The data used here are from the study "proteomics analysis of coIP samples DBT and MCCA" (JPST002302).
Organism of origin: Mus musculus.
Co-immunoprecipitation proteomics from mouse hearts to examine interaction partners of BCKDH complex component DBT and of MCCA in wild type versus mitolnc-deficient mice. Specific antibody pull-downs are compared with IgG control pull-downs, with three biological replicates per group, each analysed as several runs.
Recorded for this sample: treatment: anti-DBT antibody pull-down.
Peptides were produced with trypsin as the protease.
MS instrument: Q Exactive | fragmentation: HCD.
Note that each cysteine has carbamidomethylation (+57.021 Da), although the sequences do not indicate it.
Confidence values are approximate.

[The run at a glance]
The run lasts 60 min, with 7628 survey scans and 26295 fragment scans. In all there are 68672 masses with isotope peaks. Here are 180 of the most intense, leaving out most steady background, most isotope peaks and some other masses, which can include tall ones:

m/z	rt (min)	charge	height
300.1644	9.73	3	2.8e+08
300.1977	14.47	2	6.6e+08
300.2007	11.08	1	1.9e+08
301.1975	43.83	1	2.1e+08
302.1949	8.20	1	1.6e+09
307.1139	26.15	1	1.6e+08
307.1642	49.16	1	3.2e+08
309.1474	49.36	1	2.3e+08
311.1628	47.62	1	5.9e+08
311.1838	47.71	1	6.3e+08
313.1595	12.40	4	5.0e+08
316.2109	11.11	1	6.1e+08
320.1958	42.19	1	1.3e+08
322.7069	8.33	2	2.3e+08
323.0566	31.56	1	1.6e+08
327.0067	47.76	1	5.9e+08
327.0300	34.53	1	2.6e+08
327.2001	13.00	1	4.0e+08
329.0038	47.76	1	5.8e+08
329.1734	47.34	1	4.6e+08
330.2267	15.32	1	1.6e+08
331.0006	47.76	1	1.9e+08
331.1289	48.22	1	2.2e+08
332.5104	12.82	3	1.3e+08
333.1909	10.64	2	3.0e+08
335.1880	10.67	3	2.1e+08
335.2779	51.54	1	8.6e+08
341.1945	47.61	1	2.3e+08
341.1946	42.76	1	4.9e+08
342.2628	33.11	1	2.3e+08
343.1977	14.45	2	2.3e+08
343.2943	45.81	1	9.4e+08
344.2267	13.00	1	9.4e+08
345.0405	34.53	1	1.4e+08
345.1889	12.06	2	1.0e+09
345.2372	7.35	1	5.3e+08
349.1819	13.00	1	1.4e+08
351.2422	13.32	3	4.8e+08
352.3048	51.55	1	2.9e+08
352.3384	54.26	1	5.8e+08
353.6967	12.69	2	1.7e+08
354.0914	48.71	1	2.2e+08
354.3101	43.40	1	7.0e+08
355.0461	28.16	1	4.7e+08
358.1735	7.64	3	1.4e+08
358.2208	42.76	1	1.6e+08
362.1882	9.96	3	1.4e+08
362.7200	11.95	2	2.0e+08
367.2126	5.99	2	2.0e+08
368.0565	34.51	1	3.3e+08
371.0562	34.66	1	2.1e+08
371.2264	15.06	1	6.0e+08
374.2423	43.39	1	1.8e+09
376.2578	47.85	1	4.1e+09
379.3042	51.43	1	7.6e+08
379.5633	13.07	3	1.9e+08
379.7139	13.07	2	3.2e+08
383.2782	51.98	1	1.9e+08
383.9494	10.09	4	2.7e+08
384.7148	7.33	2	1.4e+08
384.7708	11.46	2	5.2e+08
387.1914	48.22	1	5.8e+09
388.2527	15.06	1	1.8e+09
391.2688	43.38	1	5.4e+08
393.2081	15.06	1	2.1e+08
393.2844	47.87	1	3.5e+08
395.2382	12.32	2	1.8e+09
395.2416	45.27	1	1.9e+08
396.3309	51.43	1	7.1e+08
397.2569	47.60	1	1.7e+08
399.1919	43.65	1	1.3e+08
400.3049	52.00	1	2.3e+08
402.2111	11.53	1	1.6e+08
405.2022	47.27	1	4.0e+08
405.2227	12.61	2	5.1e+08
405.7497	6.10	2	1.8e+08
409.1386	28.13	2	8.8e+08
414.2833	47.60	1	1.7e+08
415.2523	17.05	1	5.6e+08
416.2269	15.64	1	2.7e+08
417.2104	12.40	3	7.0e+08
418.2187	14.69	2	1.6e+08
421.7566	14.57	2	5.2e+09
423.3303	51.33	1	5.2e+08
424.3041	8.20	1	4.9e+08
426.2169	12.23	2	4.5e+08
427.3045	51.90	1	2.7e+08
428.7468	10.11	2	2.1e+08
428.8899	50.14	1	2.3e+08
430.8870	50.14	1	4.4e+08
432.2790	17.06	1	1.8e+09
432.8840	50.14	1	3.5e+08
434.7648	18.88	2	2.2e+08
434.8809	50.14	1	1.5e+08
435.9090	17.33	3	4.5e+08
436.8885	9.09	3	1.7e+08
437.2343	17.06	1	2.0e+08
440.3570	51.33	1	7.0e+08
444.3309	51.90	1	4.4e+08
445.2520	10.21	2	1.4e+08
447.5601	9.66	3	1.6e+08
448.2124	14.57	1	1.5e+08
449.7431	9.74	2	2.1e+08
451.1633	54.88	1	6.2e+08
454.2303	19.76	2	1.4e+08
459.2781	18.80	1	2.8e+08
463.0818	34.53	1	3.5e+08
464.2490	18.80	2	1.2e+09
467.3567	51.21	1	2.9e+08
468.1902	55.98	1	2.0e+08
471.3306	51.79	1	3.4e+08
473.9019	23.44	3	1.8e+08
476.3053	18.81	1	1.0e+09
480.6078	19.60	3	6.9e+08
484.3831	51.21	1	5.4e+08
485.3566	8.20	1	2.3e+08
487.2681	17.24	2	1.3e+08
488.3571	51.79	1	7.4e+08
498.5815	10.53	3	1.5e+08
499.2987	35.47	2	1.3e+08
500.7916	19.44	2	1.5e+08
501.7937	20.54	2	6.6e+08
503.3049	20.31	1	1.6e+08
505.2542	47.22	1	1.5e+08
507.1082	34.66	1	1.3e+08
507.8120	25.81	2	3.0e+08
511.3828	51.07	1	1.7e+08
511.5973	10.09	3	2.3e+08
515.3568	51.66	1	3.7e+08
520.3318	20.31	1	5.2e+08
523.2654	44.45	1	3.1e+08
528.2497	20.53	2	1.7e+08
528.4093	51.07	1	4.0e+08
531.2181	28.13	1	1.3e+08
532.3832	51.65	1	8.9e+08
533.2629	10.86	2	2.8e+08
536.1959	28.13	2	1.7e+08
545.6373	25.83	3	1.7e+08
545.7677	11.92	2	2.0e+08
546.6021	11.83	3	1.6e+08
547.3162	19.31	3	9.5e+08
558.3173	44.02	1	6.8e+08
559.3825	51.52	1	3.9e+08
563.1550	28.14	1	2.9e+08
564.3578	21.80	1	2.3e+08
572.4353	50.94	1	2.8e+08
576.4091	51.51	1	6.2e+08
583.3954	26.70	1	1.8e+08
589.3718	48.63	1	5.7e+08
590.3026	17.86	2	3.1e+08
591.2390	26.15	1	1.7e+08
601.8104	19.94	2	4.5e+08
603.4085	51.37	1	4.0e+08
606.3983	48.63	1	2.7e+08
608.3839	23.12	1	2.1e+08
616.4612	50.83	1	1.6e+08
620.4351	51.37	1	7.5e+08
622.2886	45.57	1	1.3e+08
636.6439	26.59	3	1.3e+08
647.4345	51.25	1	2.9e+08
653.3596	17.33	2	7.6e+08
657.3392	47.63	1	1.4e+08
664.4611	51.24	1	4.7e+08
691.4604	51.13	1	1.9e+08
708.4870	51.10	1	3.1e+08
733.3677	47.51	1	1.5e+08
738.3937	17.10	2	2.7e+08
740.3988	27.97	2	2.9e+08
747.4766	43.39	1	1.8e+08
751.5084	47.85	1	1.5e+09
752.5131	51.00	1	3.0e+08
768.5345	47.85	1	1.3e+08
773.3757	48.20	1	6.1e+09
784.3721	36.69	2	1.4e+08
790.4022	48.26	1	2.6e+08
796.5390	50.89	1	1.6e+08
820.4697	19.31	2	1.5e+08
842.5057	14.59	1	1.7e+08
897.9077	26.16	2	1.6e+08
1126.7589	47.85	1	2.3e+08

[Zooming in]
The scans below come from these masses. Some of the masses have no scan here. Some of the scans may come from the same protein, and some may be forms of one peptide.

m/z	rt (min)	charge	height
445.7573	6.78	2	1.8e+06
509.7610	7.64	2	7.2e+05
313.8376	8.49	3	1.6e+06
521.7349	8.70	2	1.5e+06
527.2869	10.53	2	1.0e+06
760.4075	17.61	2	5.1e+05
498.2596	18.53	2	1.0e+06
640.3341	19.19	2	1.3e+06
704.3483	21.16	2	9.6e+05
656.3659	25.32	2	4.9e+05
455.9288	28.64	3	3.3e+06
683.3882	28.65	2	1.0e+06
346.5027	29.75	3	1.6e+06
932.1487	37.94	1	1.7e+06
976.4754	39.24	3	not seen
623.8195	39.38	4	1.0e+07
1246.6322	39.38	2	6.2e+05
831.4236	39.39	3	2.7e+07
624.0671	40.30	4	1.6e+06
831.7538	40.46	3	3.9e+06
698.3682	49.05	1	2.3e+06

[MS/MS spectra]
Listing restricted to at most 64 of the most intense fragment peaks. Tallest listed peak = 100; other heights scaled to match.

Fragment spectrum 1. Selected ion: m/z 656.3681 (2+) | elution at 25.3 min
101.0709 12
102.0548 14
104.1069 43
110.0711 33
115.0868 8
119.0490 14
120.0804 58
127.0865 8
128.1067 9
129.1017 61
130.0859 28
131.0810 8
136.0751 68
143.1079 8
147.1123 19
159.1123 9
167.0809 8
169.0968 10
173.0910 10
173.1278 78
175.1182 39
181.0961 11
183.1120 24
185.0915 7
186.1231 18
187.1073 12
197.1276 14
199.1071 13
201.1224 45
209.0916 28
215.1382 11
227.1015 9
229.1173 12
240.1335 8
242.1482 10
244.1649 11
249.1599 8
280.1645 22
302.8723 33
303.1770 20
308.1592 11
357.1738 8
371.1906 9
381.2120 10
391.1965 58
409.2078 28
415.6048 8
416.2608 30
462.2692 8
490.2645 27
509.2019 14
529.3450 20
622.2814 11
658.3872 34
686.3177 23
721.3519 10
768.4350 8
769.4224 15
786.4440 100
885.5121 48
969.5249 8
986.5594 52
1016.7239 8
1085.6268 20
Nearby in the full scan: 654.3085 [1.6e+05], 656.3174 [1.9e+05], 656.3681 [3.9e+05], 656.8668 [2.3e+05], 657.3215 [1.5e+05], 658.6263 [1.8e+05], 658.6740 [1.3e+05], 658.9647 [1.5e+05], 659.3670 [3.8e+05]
Assignment: EPVTVQEILQR
Assignment confidence: near certain, 99%
Other possibilities: n/a
Source protein: Myosin-binding protein C, cardiac-type (Mybpc3, O70468)
Fragment annotation: 101.0709 -> imm Q, 102.0548 -> a_1, 175.1182 -> y_1, 199.1071 -> a_2, 209.0916 -> b_2-H2O, 227.1015 -> b_2, 303.1770 -> y_2, 308.1592 -> b_3-H2O, 357.1738 -> int. VQE, 371.1906 -> int. QEI, 409.2078 -> b_4-H2O, 416.2608 -> y_3, 529.3450 -> y_4, 658.3872 -> y_5, 768.4350 -> y_6-H2O, 769.4224 -> y_6-NH3, 786.4440 -> y_6, 885.5121 -> y_7, 969.5249 -> y_8-NH3, 986.5594 -> y_8, 1085.6268 -> y_9

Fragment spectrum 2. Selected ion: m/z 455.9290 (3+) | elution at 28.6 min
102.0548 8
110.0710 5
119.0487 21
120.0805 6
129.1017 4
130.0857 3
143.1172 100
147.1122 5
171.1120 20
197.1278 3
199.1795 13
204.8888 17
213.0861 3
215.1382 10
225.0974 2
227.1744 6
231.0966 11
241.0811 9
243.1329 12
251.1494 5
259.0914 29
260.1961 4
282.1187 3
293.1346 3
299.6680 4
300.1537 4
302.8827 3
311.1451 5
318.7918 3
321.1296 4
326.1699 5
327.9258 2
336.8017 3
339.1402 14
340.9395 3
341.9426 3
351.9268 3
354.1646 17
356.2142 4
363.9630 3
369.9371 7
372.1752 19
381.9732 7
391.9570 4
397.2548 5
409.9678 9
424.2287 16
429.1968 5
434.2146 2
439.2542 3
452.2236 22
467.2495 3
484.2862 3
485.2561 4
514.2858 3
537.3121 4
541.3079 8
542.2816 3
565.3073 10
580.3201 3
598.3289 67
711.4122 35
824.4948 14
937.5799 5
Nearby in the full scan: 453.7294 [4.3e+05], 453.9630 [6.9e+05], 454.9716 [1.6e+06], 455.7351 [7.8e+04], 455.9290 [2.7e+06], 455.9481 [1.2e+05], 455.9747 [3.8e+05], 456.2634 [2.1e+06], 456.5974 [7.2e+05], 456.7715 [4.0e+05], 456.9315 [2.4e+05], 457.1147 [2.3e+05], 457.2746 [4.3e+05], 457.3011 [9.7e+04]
Assignment: GLEELLIGGSHLK
Assignment confidence: near certain, 99%
Other possibilities: n/a
Source protein: Collagen alpha-1(VI) chain (Col6a1, Q04857)
Fragment annotation: 102.0548 -> imm E, 110.0710 -> imm H, 129.1017 -> y_1-H2O, 130.0857 -> y_1-NH3, 143.1172 -> a_2, 147.1122 -> y_1, 171.1120 -> b_2, 199.1795 -> int. LL-CO, 215.1382 -> int. LE-CO, 225.0974 -> int. SH, 227.1744 -> int. LL, 231.0966 -> int. EE-CO, 241.0811 -> int. EE-H2O, 243.1329 -> int. LE, 251.1494 -> int. HL, 259.0914 -> int. EE, 260.1961 -> y_2, 282.1187 -> int. GSH, 299.6680 -> y_6^2+, 300.1537 -> b_3, 339.1402 -> int. GGSH, 354.1646 -> int. LEE-H2O, 356.2142 -> y_7^2+, 372.1752 -> int. LEE, 397.2548 -> y_3, 429.1968 -> b_4, 484.2862 -> y_4, 485.2561 -> int. LEEL, 514.2858 -> a_5, 541.3079 -> y_5, 542.2816 -> b_5, 580.3201 -> y_6-H2O, 598.3289 -> y_6, 711.4122 -> y_7, 824.4948 -> y_8, 937.5799 -> y_9

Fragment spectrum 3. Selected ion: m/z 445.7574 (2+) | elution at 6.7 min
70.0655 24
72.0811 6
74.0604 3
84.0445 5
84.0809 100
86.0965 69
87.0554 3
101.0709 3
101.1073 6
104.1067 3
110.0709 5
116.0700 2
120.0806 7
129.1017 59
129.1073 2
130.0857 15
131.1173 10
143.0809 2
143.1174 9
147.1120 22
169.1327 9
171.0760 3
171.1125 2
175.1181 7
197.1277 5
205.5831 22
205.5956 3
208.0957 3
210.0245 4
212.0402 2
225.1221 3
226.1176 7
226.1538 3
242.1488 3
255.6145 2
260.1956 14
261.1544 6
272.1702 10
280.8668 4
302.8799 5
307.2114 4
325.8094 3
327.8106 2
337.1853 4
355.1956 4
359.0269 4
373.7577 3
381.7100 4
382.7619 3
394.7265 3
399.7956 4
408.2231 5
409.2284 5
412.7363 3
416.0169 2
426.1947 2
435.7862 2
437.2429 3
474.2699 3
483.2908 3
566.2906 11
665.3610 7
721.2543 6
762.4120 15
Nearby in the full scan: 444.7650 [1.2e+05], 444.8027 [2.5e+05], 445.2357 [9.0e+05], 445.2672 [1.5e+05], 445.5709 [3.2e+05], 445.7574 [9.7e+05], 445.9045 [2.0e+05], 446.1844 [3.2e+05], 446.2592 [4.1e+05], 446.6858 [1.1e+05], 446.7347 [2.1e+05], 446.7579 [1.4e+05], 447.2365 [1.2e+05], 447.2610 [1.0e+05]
Assignment: KPVSAFNK
Assignment confidence: near certain, 99%
Other possibilities: n/a
Source protein: Myosin-binding protein C, cardiac-type (Mybpc3, O70468)
Fragment annotation: 70.0655 -> imm P, 72.0811 -> imm V, 84.0809 -> imm K-NH3, 87.0554 -> imm N, 101.1073 -> a_1, 120.0806 -> imm F, 129.1017 -> y_1-H2O, 130.0857 -> y_1-NH3, 147.1120 -> y_1, 226.1538 -> b_2, 242.1488 -> b_5^2+, 261.1544 -> y_2, 307.2114 -> b_3-H2O, 355.1956 -> int. PVSA, 381.7100 -> y_7^2+, 408.2231 -> y_3, 437.2429 -> parent-NH3^2+, 483.2908 -> b_5, 566.2906 -> y_5, 665.3610 -> y_6, 762.4120 -> y_7

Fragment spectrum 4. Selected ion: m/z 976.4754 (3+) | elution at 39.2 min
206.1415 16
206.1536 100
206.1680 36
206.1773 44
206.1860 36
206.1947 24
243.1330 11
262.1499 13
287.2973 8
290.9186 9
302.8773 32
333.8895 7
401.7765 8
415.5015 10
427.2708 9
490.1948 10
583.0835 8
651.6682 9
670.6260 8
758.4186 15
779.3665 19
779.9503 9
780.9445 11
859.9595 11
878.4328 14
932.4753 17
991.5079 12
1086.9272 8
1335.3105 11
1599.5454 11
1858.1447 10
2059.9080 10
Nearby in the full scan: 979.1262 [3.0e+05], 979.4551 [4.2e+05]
Assignment: none found

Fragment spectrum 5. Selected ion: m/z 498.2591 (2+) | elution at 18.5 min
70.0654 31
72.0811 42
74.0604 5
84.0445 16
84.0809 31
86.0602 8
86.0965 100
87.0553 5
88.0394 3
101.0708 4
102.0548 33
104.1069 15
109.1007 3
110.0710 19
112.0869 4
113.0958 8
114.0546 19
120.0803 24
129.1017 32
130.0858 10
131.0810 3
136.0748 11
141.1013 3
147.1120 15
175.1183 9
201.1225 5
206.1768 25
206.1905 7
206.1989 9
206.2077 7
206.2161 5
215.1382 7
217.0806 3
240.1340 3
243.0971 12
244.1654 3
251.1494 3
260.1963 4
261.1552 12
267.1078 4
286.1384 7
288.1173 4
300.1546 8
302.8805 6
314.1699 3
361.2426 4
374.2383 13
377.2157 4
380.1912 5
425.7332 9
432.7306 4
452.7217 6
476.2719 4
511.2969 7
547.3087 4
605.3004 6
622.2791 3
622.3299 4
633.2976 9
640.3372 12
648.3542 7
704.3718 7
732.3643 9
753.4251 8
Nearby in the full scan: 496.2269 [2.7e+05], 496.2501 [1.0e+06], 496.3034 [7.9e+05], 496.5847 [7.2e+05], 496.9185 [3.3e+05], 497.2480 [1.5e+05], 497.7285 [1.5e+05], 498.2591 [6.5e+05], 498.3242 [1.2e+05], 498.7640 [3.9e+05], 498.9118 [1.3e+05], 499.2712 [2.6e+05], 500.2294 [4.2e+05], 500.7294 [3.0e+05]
Assignment: [Acetyl]-AELEHLGGK
Assignment confidence: near certain, 99%
Other possibilities: n/a
Source protein: Protein phosphatase 1 regulatory subunit 12B (Ppp1r12b, Q8BG95)
Fragment annotation: 84.0445 -> imm E-H2O, 84.0809 -> imm K-NH3, 86.0602 -> a_1, 86.0965 -> imm L/I, 102.0548 -> imm E, 110.0710 -> imm H, 114.0546 -> b_1, 129.1017 -> y_1-H2O, 130.0858 -> y_1-NH3, 147.1120 -> y_1, 243.0971 -> b_2, 261.1552 -> y_3, 374.2383 -> y_4, 377.2157 -> y_7^2+, 380.1912 -> int. LEH, 432.7306 -> y_8-H2O^2+, 511.2969 -> y_5, 622.2791 -> b_5, 622.3299 -> y_6-H2O, 640.3372 -> y_6, 753.4251 -> y_7

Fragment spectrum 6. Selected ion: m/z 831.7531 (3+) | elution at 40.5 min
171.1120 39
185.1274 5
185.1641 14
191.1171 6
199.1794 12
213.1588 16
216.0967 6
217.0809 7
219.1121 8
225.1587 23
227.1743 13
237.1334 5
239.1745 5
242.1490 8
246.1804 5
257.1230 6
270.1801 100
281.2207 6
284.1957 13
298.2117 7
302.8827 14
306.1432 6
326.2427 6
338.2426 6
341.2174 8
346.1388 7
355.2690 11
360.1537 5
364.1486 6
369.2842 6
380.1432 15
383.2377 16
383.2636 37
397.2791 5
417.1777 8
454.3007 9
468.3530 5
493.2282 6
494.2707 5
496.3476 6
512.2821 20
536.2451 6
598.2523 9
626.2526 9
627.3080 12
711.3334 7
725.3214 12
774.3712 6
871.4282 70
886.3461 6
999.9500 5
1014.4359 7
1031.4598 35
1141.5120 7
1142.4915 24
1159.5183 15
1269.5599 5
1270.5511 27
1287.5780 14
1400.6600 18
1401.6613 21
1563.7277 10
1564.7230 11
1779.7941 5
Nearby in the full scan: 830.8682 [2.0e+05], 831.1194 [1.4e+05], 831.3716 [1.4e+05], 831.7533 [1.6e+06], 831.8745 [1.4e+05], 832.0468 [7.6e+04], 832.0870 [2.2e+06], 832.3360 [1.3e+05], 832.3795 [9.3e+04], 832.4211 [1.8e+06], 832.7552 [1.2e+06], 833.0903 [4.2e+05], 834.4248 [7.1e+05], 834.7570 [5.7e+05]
Assignment: GLVLIAFSQ[Deamidated]YLQQCPFDEHVK
Assignment confidence: likely, 80%
Other possibilities: GLVLIAFSQYLQQCPFDEHVK selected as M+1 (long shot, 15%)
Source protein: Albumin (ALB, P02769, Bos taurus), a common contaminant
Fragment annotation (best match): 171.1120 -> b_2, 185.1274 -> int. IA, 185.1641 -> int. LV-CO, 191.1171 -> int. AF-CO, 199.1794 -> int. LI-CO, 213.1588 -> int. LV, 217.0809 -> int. SQ[Deamidated], 219.1121 -> int. AF, 227.1743 -> int. LI, 237.1334 -> int. HV, 242.1490 -> int. LQ, 246.1804 -> y_2, 257.1230 -> int. QQ, 270.1801 -> b_3, 298.2117 -> int. LIA, 306.1432 -> int. AFS, 326.2427 -> int. LVL, 346.1388 -> int. FSQ[Deamidated]-H2O, 355.2690 -> a_4, 360.1537 -> int. PFD, 364.1486 -> int. FSQ[Deamidated], 380.1432 -> int. SQ[Deamidated]Y, 383.2377 -> y_3, 383.2636 -> b_4, 397.2791 -> int. VLIA, 468.3530 -> a_5, 493.2282 -> int. SQ[Deamidated]YL, 494.2707 -> y_4-H2O, 496.3476 -> b_5, 512.2821 -> y_4, 626.2526 -> int. PFDEH, 627.3080 -> y_5, 725.3214 -> int. PFDEHV, 774.3712 -> y_6, 871.4282 -> y_7, 1014.4359 -> y_8-NH3, 1031.4598 -> y_8, 1141.5120 -> y_9-H2O, 1142.4915 -> y_9-NH3, 1159.5183 -> y_9, 1269.5599 -> y_10-H2O, 1270.5511 -> y_10-NH3, 1287.5780 -> y_10, 1400.6600 -> y_11, 1401.6613 -> y_11 isotope, 1563.7277 -> y_12, 1564.7230 -> y_12 isotope, 1779.7941 -> y_14

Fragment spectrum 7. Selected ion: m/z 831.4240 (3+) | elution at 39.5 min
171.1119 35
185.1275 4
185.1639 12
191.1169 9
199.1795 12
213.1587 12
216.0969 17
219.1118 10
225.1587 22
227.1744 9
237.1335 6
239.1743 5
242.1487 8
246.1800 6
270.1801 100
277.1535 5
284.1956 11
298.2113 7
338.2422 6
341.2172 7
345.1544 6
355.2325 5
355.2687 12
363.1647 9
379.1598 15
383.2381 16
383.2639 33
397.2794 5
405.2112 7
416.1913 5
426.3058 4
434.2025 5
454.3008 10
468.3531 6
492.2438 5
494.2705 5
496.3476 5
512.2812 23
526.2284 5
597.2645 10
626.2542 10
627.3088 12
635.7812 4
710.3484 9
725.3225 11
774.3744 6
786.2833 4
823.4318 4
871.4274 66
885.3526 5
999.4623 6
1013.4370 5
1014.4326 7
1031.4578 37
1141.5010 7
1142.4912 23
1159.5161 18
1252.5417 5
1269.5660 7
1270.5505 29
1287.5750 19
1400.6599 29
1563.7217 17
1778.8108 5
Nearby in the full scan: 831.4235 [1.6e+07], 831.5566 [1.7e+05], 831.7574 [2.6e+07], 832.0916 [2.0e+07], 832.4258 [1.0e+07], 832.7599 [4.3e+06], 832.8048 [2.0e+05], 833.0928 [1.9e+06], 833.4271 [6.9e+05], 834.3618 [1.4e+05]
Assignment: GLVLIAFSQYLQQCPFDEHVK
Assignment confidence: near certain, 99%
Other possibilities: n/a
Source protein: Albumin (ALB, P02769, Bos taurus), a common contaminant
Fragment annotation: 171.1119 -> b_2, 185.1275 -> int. IA, 185.1639 -> int. LV-CO, 191.1169 -> int. AF-CO, 199.1795 -> int. LI-CO, 213.1587 -> int. LV, 216.0969 -> int. SQ, 219.1118 -> int. AF, 227.1744 -> int. LI, 237.1335 -> int. HV, 242.1487 -> int. LQ, 246.1800 -> y_2, 270.1801 -> b_3, 277.1535 -> int. YL, 298.2113 -> int. LIA, 345.1544 -> int. FSQ-H2O, 355.2687 -> a_4, 363.1647 -> int. FSQ, 379.1598 -> int. SQY, 383.2381 -> y_3, 383.2639 -> b_4, 397.2794 -> int. VLIA, 405.2112 -> int. QYL, 434.2025 -> int. AFSQ, 468.3531 -> a_5, 492.2438 -> int. SQYL, 494.2705 -> y_4-H2O, 496.3476 -> b_5, 512.2812 -> y_4, 526.2284 -> int. FSQY, 626.2542 -> int. PFDEH, 627.3088 -> y_5, 635.7812 -> y_10-NH3^2+, 725.3225 -> int. PFDEHV, 774.3744 -> y_6, 871.4274 -> y_7, 1014.4326 -> y_8-NH3, 1031.4578 -> y_8, 1141.5010 -> y_9-H2O, 1142.4912 -> y_9-NH3, 1159.5161 -> y_9, 1269.5660 -> y_10-H2O, 1270.5505 -> y_10-NH3, 1287.5750 -> y_10, 1400.6599 -> y_11, 1563.7217 -> y_12, 1778.8108 -> y_14

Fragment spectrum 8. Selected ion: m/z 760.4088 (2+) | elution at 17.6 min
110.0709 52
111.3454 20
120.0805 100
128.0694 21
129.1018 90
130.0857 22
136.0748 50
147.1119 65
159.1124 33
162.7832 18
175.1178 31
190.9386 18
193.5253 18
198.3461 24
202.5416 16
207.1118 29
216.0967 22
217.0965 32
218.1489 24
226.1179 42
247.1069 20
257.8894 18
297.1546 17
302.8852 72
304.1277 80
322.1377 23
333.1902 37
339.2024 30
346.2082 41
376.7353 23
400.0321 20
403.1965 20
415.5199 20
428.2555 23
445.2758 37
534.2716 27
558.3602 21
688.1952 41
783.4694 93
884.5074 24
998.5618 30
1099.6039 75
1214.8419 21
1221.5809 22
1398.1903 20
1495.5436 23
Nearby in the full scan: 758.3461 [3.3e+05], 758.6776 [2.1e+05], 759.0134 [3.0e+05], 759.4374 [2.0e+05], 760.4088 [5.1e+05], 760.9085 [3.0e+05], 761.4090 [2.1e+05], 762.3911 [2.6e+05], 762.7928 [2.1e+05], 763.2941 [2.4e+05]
Assignment: FSSVTNTPQIVQAK
Assignment confidence: near certain, 99%
Other possibilities: n/a
Source protein: Nebulin-related-anchoring protein (Nrap, Q80XB4)
Fragment annotation: 120.0805 -> imm F, 129.1018 -> y_1-H2O, 130.0857 -> y_1-NH3, 147.1119 -> y_1, 207.1118 -> a_2, 216.0967 -> int. TN, 217.0965 -> b_2-H2O, 218.1489 -> y_2, 226.1179 -> int. PQ, 304.1277 -> b_3-H2O, 322.1377 -> b_3, 339.2024 -> int. PQI, 346.2082 -> y_3, 403.1965 -> b_4-H2O, 445.2758 -> y_4, 558.3602 -> y_5, 783.4694 -> y_7, 884.5074 -> y_8, 998.5618 -> y_9, 1099.6039 -> y_10

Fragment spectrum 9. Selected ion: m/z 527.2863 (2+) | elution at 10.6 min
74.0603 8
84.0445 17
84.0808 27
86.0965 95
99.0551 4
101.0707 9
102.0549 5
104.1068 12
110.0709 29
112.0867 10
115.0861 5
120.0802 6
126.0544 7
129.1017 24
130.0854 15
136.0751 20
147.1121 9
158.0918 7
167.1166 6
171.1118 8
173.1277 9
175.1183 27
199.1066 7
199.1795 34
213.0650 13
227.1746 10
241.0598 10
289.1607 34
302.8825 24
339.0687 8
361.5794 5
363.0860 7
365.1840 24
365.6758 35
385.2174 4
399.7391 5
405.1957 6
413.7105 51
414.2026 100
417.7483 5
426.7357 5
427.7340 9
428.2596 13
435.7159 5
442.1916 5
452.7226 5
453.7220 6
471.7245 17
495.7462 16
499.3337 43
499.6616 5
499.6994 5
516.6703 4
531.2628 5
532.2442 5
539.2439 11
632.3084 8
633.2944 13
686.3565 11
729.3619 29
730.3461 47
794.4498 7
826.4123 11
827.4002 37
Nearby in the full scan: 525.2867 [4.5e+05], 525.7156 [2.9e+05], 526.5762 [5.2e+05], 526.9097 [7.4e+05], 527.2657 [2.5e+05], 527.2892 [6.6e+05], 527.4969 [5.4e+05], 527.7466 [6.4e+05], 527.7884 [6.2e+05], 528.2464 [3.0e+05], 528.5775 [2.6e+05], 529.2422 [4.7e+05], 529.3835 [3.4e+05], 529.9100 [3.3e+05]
Assignment: LLPPTQN[Deamidated]NR
Assignment confidence: toss-up, 60%
Other possibilities: LLPPTQ[Deamidated]NNR (long shot, 30%); LLPPTQNN[Deamidated]R (long shot, 5%)
Source protein: Collagen alpha-1(VI) chain (Col6a1, Q04857)
Fragment annotation (best match): 74.0603 -> imm T, 84.0445 -> imm Q-NH3, 86.0965 -> imm L/I, 101.0707 -> imm Q, 112.0867 -> imm R-NH3, 158.0918 -> y_1-NH3, 171.1118 -> int. PT-CO, 175.1183 -> y_1, 199.1066 -> int. PT, 199.1795 -> a_2, 227.1746 -> b_2, 289.1607 -> y_2, 365.6758 -> y_6^2+, 405.1957 -> y_7-H2O^2+, 414.2026 -> y_7^2+, 442.1916 -> int. PTQN[Deamidated], 532.2442 -> y_4, 539.2439 -> int. PPTQN[Deamidated], 633.2944 -> y_5, 730.3461 -> y_6, 827.4002 -> y_7

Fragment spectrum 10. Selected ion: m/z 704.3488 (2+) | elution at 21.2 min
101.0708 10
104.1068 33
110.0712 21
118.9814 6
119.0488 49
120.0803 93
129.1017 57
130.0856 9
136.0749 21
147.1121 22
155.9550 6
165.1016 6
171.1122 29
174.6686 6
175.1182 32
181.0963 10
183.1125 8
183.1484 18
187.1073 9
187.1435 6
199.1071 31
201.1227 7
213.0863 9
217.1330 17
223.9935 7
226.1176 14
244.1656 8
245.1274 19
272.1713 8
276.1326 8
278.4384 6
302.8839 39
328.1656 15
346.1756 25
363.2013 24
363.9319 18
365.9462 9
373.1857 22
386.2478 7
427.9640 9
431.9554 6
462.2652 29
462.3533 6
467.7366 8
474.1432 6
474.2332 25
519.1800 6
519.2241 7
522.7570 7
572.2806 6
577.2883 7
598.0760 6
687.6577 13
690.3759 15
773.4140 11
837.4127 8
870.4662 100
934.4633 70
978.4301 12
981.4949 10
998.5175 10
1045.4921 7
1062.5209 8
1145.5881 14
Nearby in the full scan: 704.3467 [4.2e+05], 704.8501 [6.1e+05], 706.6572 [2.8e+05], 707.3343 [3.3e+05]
Assignment: TPFQPM[Oxidation]LDSSIR
Assignment confidence: near certain, 99%
Other possibilities: n/a
Source protein: Tensin-1 (Tns1, E9Q0S6)
Fragment annotation: 101.0708 -> imm Q, 120.0803 -> imm F, 171.1122 -> a_2, 175.1182 -> y_1, 181.0963 -> b_2-H2O, 199.1071 -> b_2, 328.1656 -> b_3-H2O, 346.1756 -> b_3, 373.1857 -> int. PFQ, 462.2652 -> y_4, 467.7366 -> y_8^2+, 474.2332 -> b_4, 522.7570 -> y_9-H2O^2+, 577.2883 -> y_5, 690.3759 -> y_6, 773.4140 -> y_7-CH4SO, 837.4127 -> y_7, 870.4662 -> y_8-CH4SO, 934.4633 -> y_8, 998.5175 -> y_9-CH4SO, 1045.4921 -> y_9-NH3, 1062.5209 -> y_9, 1145.5881 -> y_10-CH4SO

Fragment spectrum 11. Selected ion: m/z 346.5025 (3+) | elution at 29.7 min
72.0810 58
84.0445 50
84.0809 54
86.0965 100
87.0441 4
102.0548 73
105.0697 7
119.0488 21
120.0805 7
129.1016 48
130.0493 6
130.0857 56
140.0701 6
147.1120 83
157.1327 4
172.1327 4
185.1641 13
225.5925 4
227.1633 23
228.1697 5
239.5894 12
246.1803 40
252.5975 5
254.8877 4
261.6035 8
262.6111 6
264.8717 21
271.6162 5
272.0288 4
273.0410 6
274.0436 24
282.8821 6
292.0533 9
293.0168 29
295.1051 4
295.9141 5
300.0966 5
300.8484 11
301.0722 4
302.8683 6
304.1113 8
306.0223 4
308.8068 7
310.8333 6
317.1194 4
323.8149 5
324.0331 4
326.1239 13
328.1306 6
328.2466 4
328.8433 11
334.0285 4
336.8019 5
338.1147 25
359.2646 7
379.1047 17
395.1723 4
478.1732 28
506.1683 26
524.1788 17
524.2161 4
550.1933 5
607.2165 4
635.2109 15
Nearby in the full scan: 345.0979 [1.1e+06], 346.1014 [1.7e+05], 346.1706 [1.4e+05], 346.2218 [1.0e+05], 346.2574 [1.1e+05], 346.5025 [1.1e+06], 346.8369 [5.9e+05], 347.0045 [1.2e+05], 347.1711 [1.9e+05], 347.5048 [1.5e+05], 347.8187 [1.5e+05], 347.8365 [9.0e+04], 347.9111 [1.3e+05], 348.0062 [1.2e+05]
Assignment: TEM[Oxidation]DWVLK
Assignment confidence: toss-up, 60%
Other possibilities: TEM[Oxidation]DWLVK (long shot, 5%); something unlisted (long shot, 35%)
Source protein: Heterogeneous nuclear ribonucleoprotein F (Hnrnpf, Q9Z2X1), if the peptide is right
Fragment annotation (best match): 72.0810 -> imm V, 84.0445 -> imm E-H2O, 84.0809 -> imm K-NH3, 86.0965 -> imm L/I, 102.0548 -> imm E, 129.1016 -> y_1-H2O, 130.0857 -> y_1-NH3, 147.1120 -> y_1, 359.2646 -> y_3

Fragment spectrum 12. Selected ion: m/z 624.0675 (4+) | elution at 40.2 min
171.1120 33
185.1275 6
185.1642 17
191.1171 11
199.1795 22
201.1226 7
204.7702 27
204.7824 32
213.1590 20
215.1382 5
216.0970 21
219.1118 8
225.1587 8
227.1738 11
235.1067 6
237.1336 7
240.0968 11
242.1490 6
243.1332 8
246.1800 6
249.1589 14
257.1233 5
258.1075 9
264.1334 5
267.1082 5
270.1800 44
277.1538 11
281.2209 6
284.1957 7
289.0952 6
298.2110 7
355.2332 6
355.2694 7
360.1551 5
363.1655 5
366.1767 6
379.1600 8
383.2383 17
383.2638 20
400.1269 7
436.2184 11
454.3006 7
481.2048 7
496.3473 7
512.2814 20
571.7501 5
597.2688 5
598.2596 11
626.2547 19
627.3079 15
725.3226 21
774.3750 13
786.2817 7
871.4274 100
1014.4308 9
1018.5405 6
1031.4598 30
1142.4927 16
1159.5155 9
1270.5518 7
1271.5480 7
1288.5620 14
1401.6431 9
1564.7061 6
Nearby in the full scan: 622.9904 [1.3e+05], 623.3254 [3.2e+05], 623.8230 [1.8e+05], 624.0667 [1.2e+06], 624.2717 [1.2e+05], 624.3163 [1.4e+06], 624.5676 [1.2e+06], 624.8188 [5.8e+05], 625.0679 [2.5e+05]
Against scan 7, the neutral mass is about 0.99 Da heavier. The peaks in common include scan 7's y_2, y_3, y_4, y_5, y_6, y_7, y_8 and y_9. Shifted by that mass: scan 7's y_10 to 1288.5620, y_11 to 1401.6431, y_12 to 1564.7061.
Assignment: GLVLIAFSQYLQ[Deamidated]QCPFDEHVK
Assignment confidence: very likely, 90%
Other possibilities: GLVLIAFSQYLQQ[Deamidated]CPFDEHVK (long shot, 5%)
Source protein: Albumin (ALB, P02769, Bos taurus), a common contaminant
Fragment annotation (best match): 171.1120 -> b_2, 185.1275 -> int. IA, 185.1642 -> int. LV-CO, 191.1171 -> int. AF-CO, 199.1795 -> int. LI-CO, 213.1590 -> int. LV, 215.1382 -> int. LQ[Deamidated]-CO, 216.0970 -> int. SQ, 219.1118 -> int. AF, 227.1738 -> int. LI, 235.1067 -> int. FS, 237.1336 -> int. HV, 243.1332 -> int. LQ[Deamidated], 246.1800 -> y_2, 249.1589 -> int. YL-CO, 258.1075 -> int. Q[Deamidated]Q, 267.1082 -> int. EH, 270.1800 -> b_3, 277.1538 -> int. YL, 289.0952 -> int. QC, 298.2110 -> int. LIA, 355.2694 -> a_4, 360.1551 -> int. PFD, 363.1655 -> int. FSQ, 366.1767 -> int. EHV, 379.1600 -> int. SQY, 383.2383 -> y_3, 383.2638 -> b_4, 436.2184 -> y_7^2+, 481.2048 -> int. DEHV, 496.3473 -> b_5, 512.2814 -> y_4, 571.7501 -> y_9-NH3^2+, 626.2547 -> int. PFDEH, 627.3079 -> y_5, 725.3226 -> int. PFDEHV, 774.3750 -> y_6, 871.4274 -> y_7, 1014.4308 -> y_8-NH3, 1031.4598 -> y_8, 1142.4927 -> y_9-NH3, 1159.5155 -> y_9, 1270.5518 -> y_10-H2O, 1271.5480 -> y_10-H2O isotope, 1288.5620 -> y_10, 1401.6431 -> y_11, 1564.7061 -> y_12

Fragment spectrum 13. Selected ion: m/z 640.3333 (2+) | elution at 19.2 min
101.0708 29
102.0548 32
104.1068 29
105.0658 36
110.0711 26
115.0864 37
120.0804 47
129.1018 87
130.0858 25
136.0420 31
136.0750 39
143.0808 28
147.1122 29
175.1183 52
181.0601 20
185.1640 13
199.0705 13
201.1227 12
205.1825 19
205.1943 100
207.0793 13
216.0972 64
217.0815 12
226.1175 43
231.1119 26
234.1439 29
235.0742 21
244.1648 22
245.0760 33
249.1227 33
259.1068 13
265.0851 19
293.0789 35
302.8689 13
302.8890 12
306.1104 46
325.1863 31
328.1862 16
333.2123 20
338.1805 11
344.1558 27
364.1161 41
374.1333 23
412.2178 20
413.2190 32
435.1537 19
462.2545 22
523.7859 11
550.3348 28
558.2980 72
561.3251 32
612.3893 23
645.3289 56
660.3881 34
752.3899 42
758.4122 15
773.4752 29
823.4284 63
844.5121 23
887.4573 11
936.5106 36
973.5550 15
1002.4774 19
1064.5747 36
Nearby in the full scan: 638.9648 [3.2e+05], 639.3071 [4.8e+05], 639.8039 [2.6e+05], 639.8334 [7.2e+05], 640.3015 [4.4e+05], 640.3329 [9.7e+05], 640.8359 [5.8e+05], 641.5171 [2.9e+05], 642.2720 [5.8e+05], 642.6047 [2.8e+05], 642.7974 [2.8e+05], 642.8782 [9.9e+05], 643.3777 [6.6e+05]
Assignment: SQQLASDVLYR
Assignment confidence: near certain, 99%
Other possibilities: n/a
Source protein: Nebulin-related-anchoring protein (Nrap, Q80XB4)
Fragment annotation: 101.0708 -> imm Q, 136.0750 -> imm Y, 175.1183 -> y_1, 199.0705 -> b_2-NH3, 216.0972 -> b_2, 328.1862 -> int. DVL, 338.1805 -> y_2, 344.1558 -> b_3, 412.2178 -> y_7^2+, 523.7859 -> y_9-H2O^2+, 550.3348 -> y_4, 752.3899 -> y_6, 823.4284 -> y_7, 936.5106 -> y_8, 1064.5747 -> y_9

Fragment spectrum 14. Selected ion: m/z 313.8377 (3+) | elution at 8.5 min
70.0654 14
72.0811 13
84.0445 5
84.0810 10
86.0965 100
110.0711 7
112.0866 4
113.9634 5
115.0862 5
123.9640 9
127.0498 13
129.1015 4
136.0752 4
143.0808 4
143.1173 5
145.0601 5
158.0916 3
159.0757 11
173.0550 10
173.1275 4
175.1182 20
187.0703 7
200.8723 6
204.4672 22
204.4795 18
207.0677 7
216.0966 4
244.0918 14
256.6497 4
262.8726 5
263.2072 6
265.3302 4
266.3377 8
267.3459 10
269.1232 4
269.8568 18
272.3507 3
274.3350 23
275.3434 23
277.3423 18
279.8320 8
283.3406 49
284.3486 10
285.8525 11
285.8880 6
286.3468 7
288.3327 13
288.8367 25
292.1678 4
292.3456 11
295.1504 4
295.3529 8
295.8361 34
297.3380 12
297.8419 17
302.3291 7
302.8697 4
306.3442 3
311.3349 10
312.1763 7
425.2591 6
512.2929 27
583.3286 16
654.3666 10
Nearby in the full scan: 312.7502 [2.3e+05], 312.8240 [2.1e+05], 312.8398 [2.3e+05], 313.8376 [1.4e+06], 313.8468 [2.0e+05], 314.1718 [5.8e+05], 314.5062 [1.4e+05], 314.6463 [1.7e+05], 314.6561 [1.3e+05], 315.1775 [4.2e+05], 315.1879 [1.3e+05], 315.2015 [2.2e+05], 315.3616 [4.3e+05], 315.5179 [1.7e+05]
Assignment: LGDAASLHR
Assignment confidence: near certain, 99%
Other possibilities: n/a
Source protein: Nebulin-related-anchoring protein (Nrap, Q80XB4)
Fragment annotation: 86.0965 -> imm L/I, 110.0711 -> imm H, 112.0866 -> imm R-NH3, 143.1173 -> a_2, 158.0916 -> y_1-NH3, 175.1182 -> y_1, 244.0918 -> int. GDA, 256.6497 -> y_4^2+, 292.1678 -> y_5^2+, 295.1504 -> y_2-NH3, 312.1763 -> y_2, 425.2591 -> y_3, 512.2929 -> y_4, 583.3286 -> y_5, 654.3666 -> y_6

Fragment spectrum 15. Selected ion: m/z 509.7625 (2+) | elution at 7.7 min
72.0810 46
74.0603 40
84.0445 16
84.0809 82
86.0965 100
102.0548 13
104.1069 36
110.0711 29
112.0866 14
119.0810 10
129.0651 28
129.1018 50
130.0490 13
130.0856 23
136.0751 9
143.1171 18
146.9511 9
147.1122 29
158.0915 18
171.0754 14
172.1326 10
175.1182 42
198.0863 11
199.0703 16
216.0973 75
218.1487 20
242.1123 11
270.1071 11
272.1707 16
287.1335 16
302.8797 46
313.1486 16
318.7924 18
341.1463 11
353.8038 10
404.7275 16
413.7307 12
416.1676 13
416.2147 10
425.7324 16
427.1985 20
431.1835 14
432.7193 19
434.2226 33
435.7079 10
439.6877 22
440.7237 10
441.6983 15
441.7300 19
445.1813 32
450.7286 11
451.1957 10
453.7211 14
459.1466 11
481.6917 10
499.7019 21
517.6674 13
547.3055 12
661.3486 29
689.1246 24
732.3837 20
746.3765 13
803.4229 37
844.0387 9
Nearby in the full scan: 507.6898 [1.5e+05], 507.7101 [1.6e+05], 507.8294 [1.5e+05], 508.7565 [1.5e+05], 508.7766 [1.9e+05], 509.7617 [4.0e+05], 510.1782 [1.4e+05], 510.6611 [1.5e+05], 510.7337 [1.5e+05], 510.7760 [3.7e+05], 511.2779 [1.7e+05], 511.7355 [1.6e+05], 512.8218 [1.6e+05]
Assignment: TNAANLSEAK
Assignment confidence: near certain, 99%
Other possibilities: n/a
Source protein: Nebulin-related-anchoring protein (Nrap, Q80XB4)
Fragment annotation: 74.0603 -> a_1, 84.0445 -> imm E-H2O, 84.0809 -> imm K-NH3, 86.0965 -> imm L/I, 102.0548 -> imm E, 129.1018 -> y_1-H2O, 130.0856 -> y_1-NH3, 147.1122 -> y_1, 198.0863 -> b_2-H2O, 199.0703 -> b_2-NH3, 216.0973 -> b_2, 218.1487 -> y_2, 270.1071 -> b_3-NH3, 287.1335 -> b_3, 341.1463 -> b_4-NH3, 416.2147 -> y_4-H2O, 434.2226 -> y_4, 547.3055 -> y_5, 661.3486 -> y_6, 732.3837 -> y_7, 803.4229 -> y_8

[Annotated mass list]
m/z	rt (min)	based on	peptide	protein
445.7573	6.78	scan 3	KPVSAFNK	Mybpc3
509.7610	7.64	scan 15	TNAANLSEAK	Nrap
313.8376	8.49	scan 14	LGDAASLHR	Nrap
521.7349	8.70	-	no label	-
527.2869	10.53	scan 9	LLPPTQN[Deamidated]NR (site uncertain)	Col6a1
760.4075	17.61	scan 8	FSSVTNTPQIVQAK	Nrap
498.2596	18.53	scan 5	[Acetyl]-AELEHLGGK	Ppp1r12b
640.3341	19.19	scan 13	SQQLASDVLYR	Nrap
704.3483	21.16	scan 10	TPFQPM[Oxidation]LDSSIR	Tns1
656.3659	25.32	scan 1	EPVTVQEILQR	Mybpc3
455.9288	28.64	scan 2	GLEELLIGGSHLK	Col6a1
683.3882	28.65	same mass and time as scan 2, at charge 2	GLEELLIGGSHLK	Col6a1
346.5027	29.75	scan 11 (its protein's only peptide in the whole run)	TEM[Oxidation]DWVLK (uncertain)	Hnrnpf, if the peptide is right (rests on one peptide)
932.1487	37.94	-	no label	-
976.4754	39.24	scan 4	no label	-
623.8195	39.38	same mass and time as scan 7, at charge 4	GLVLIAFSQYLQQCPFDEHVK	ALB of Bos taurus, a contaminant
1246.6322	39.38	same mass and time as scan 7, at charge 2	GLVLIAFSQYLQQCPFDEHVK	ALB of Bos taurus, a contaminant
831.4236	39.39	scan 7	GLVLIAFSQYLQQCPFDEHVK	ALB of Bos taurus, a contaminant
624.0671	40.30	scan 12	GLVLIAFSQYLQ[Deamidated]QCPFDEHVK (site uncertain)	ALB of Bos taurus, a contaminant
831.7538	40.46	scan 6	GLVLIAFSQ[Deamidated]YLQQCPFDEHVK (uncertain)	ALB of Bos taurus, a contaminant
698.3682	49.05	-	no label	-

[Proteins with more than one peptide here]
- Scans 1 and 3: 2 peptides of Myosin-binding protein C, cardiac-type (Mybpc3, O70468). These scans cover residues 7-14 and 956-966 of its 1270 residues.
- Scans 2 and 9: 2 peptides of Collagen alpha-1(VI) chain (Col6a1, Q04857). These scans cover residues 135-147 and 713-721 of its 1025 residues.
- Scans 8, 13, 14 and 15: 4 peptides of Nebulin-related-anchoring protein (Nrap, Q80XB4). These scans cover residues 485-498, 1259-1268, 1479-1487 and 1612-1622 of its 1728 residues.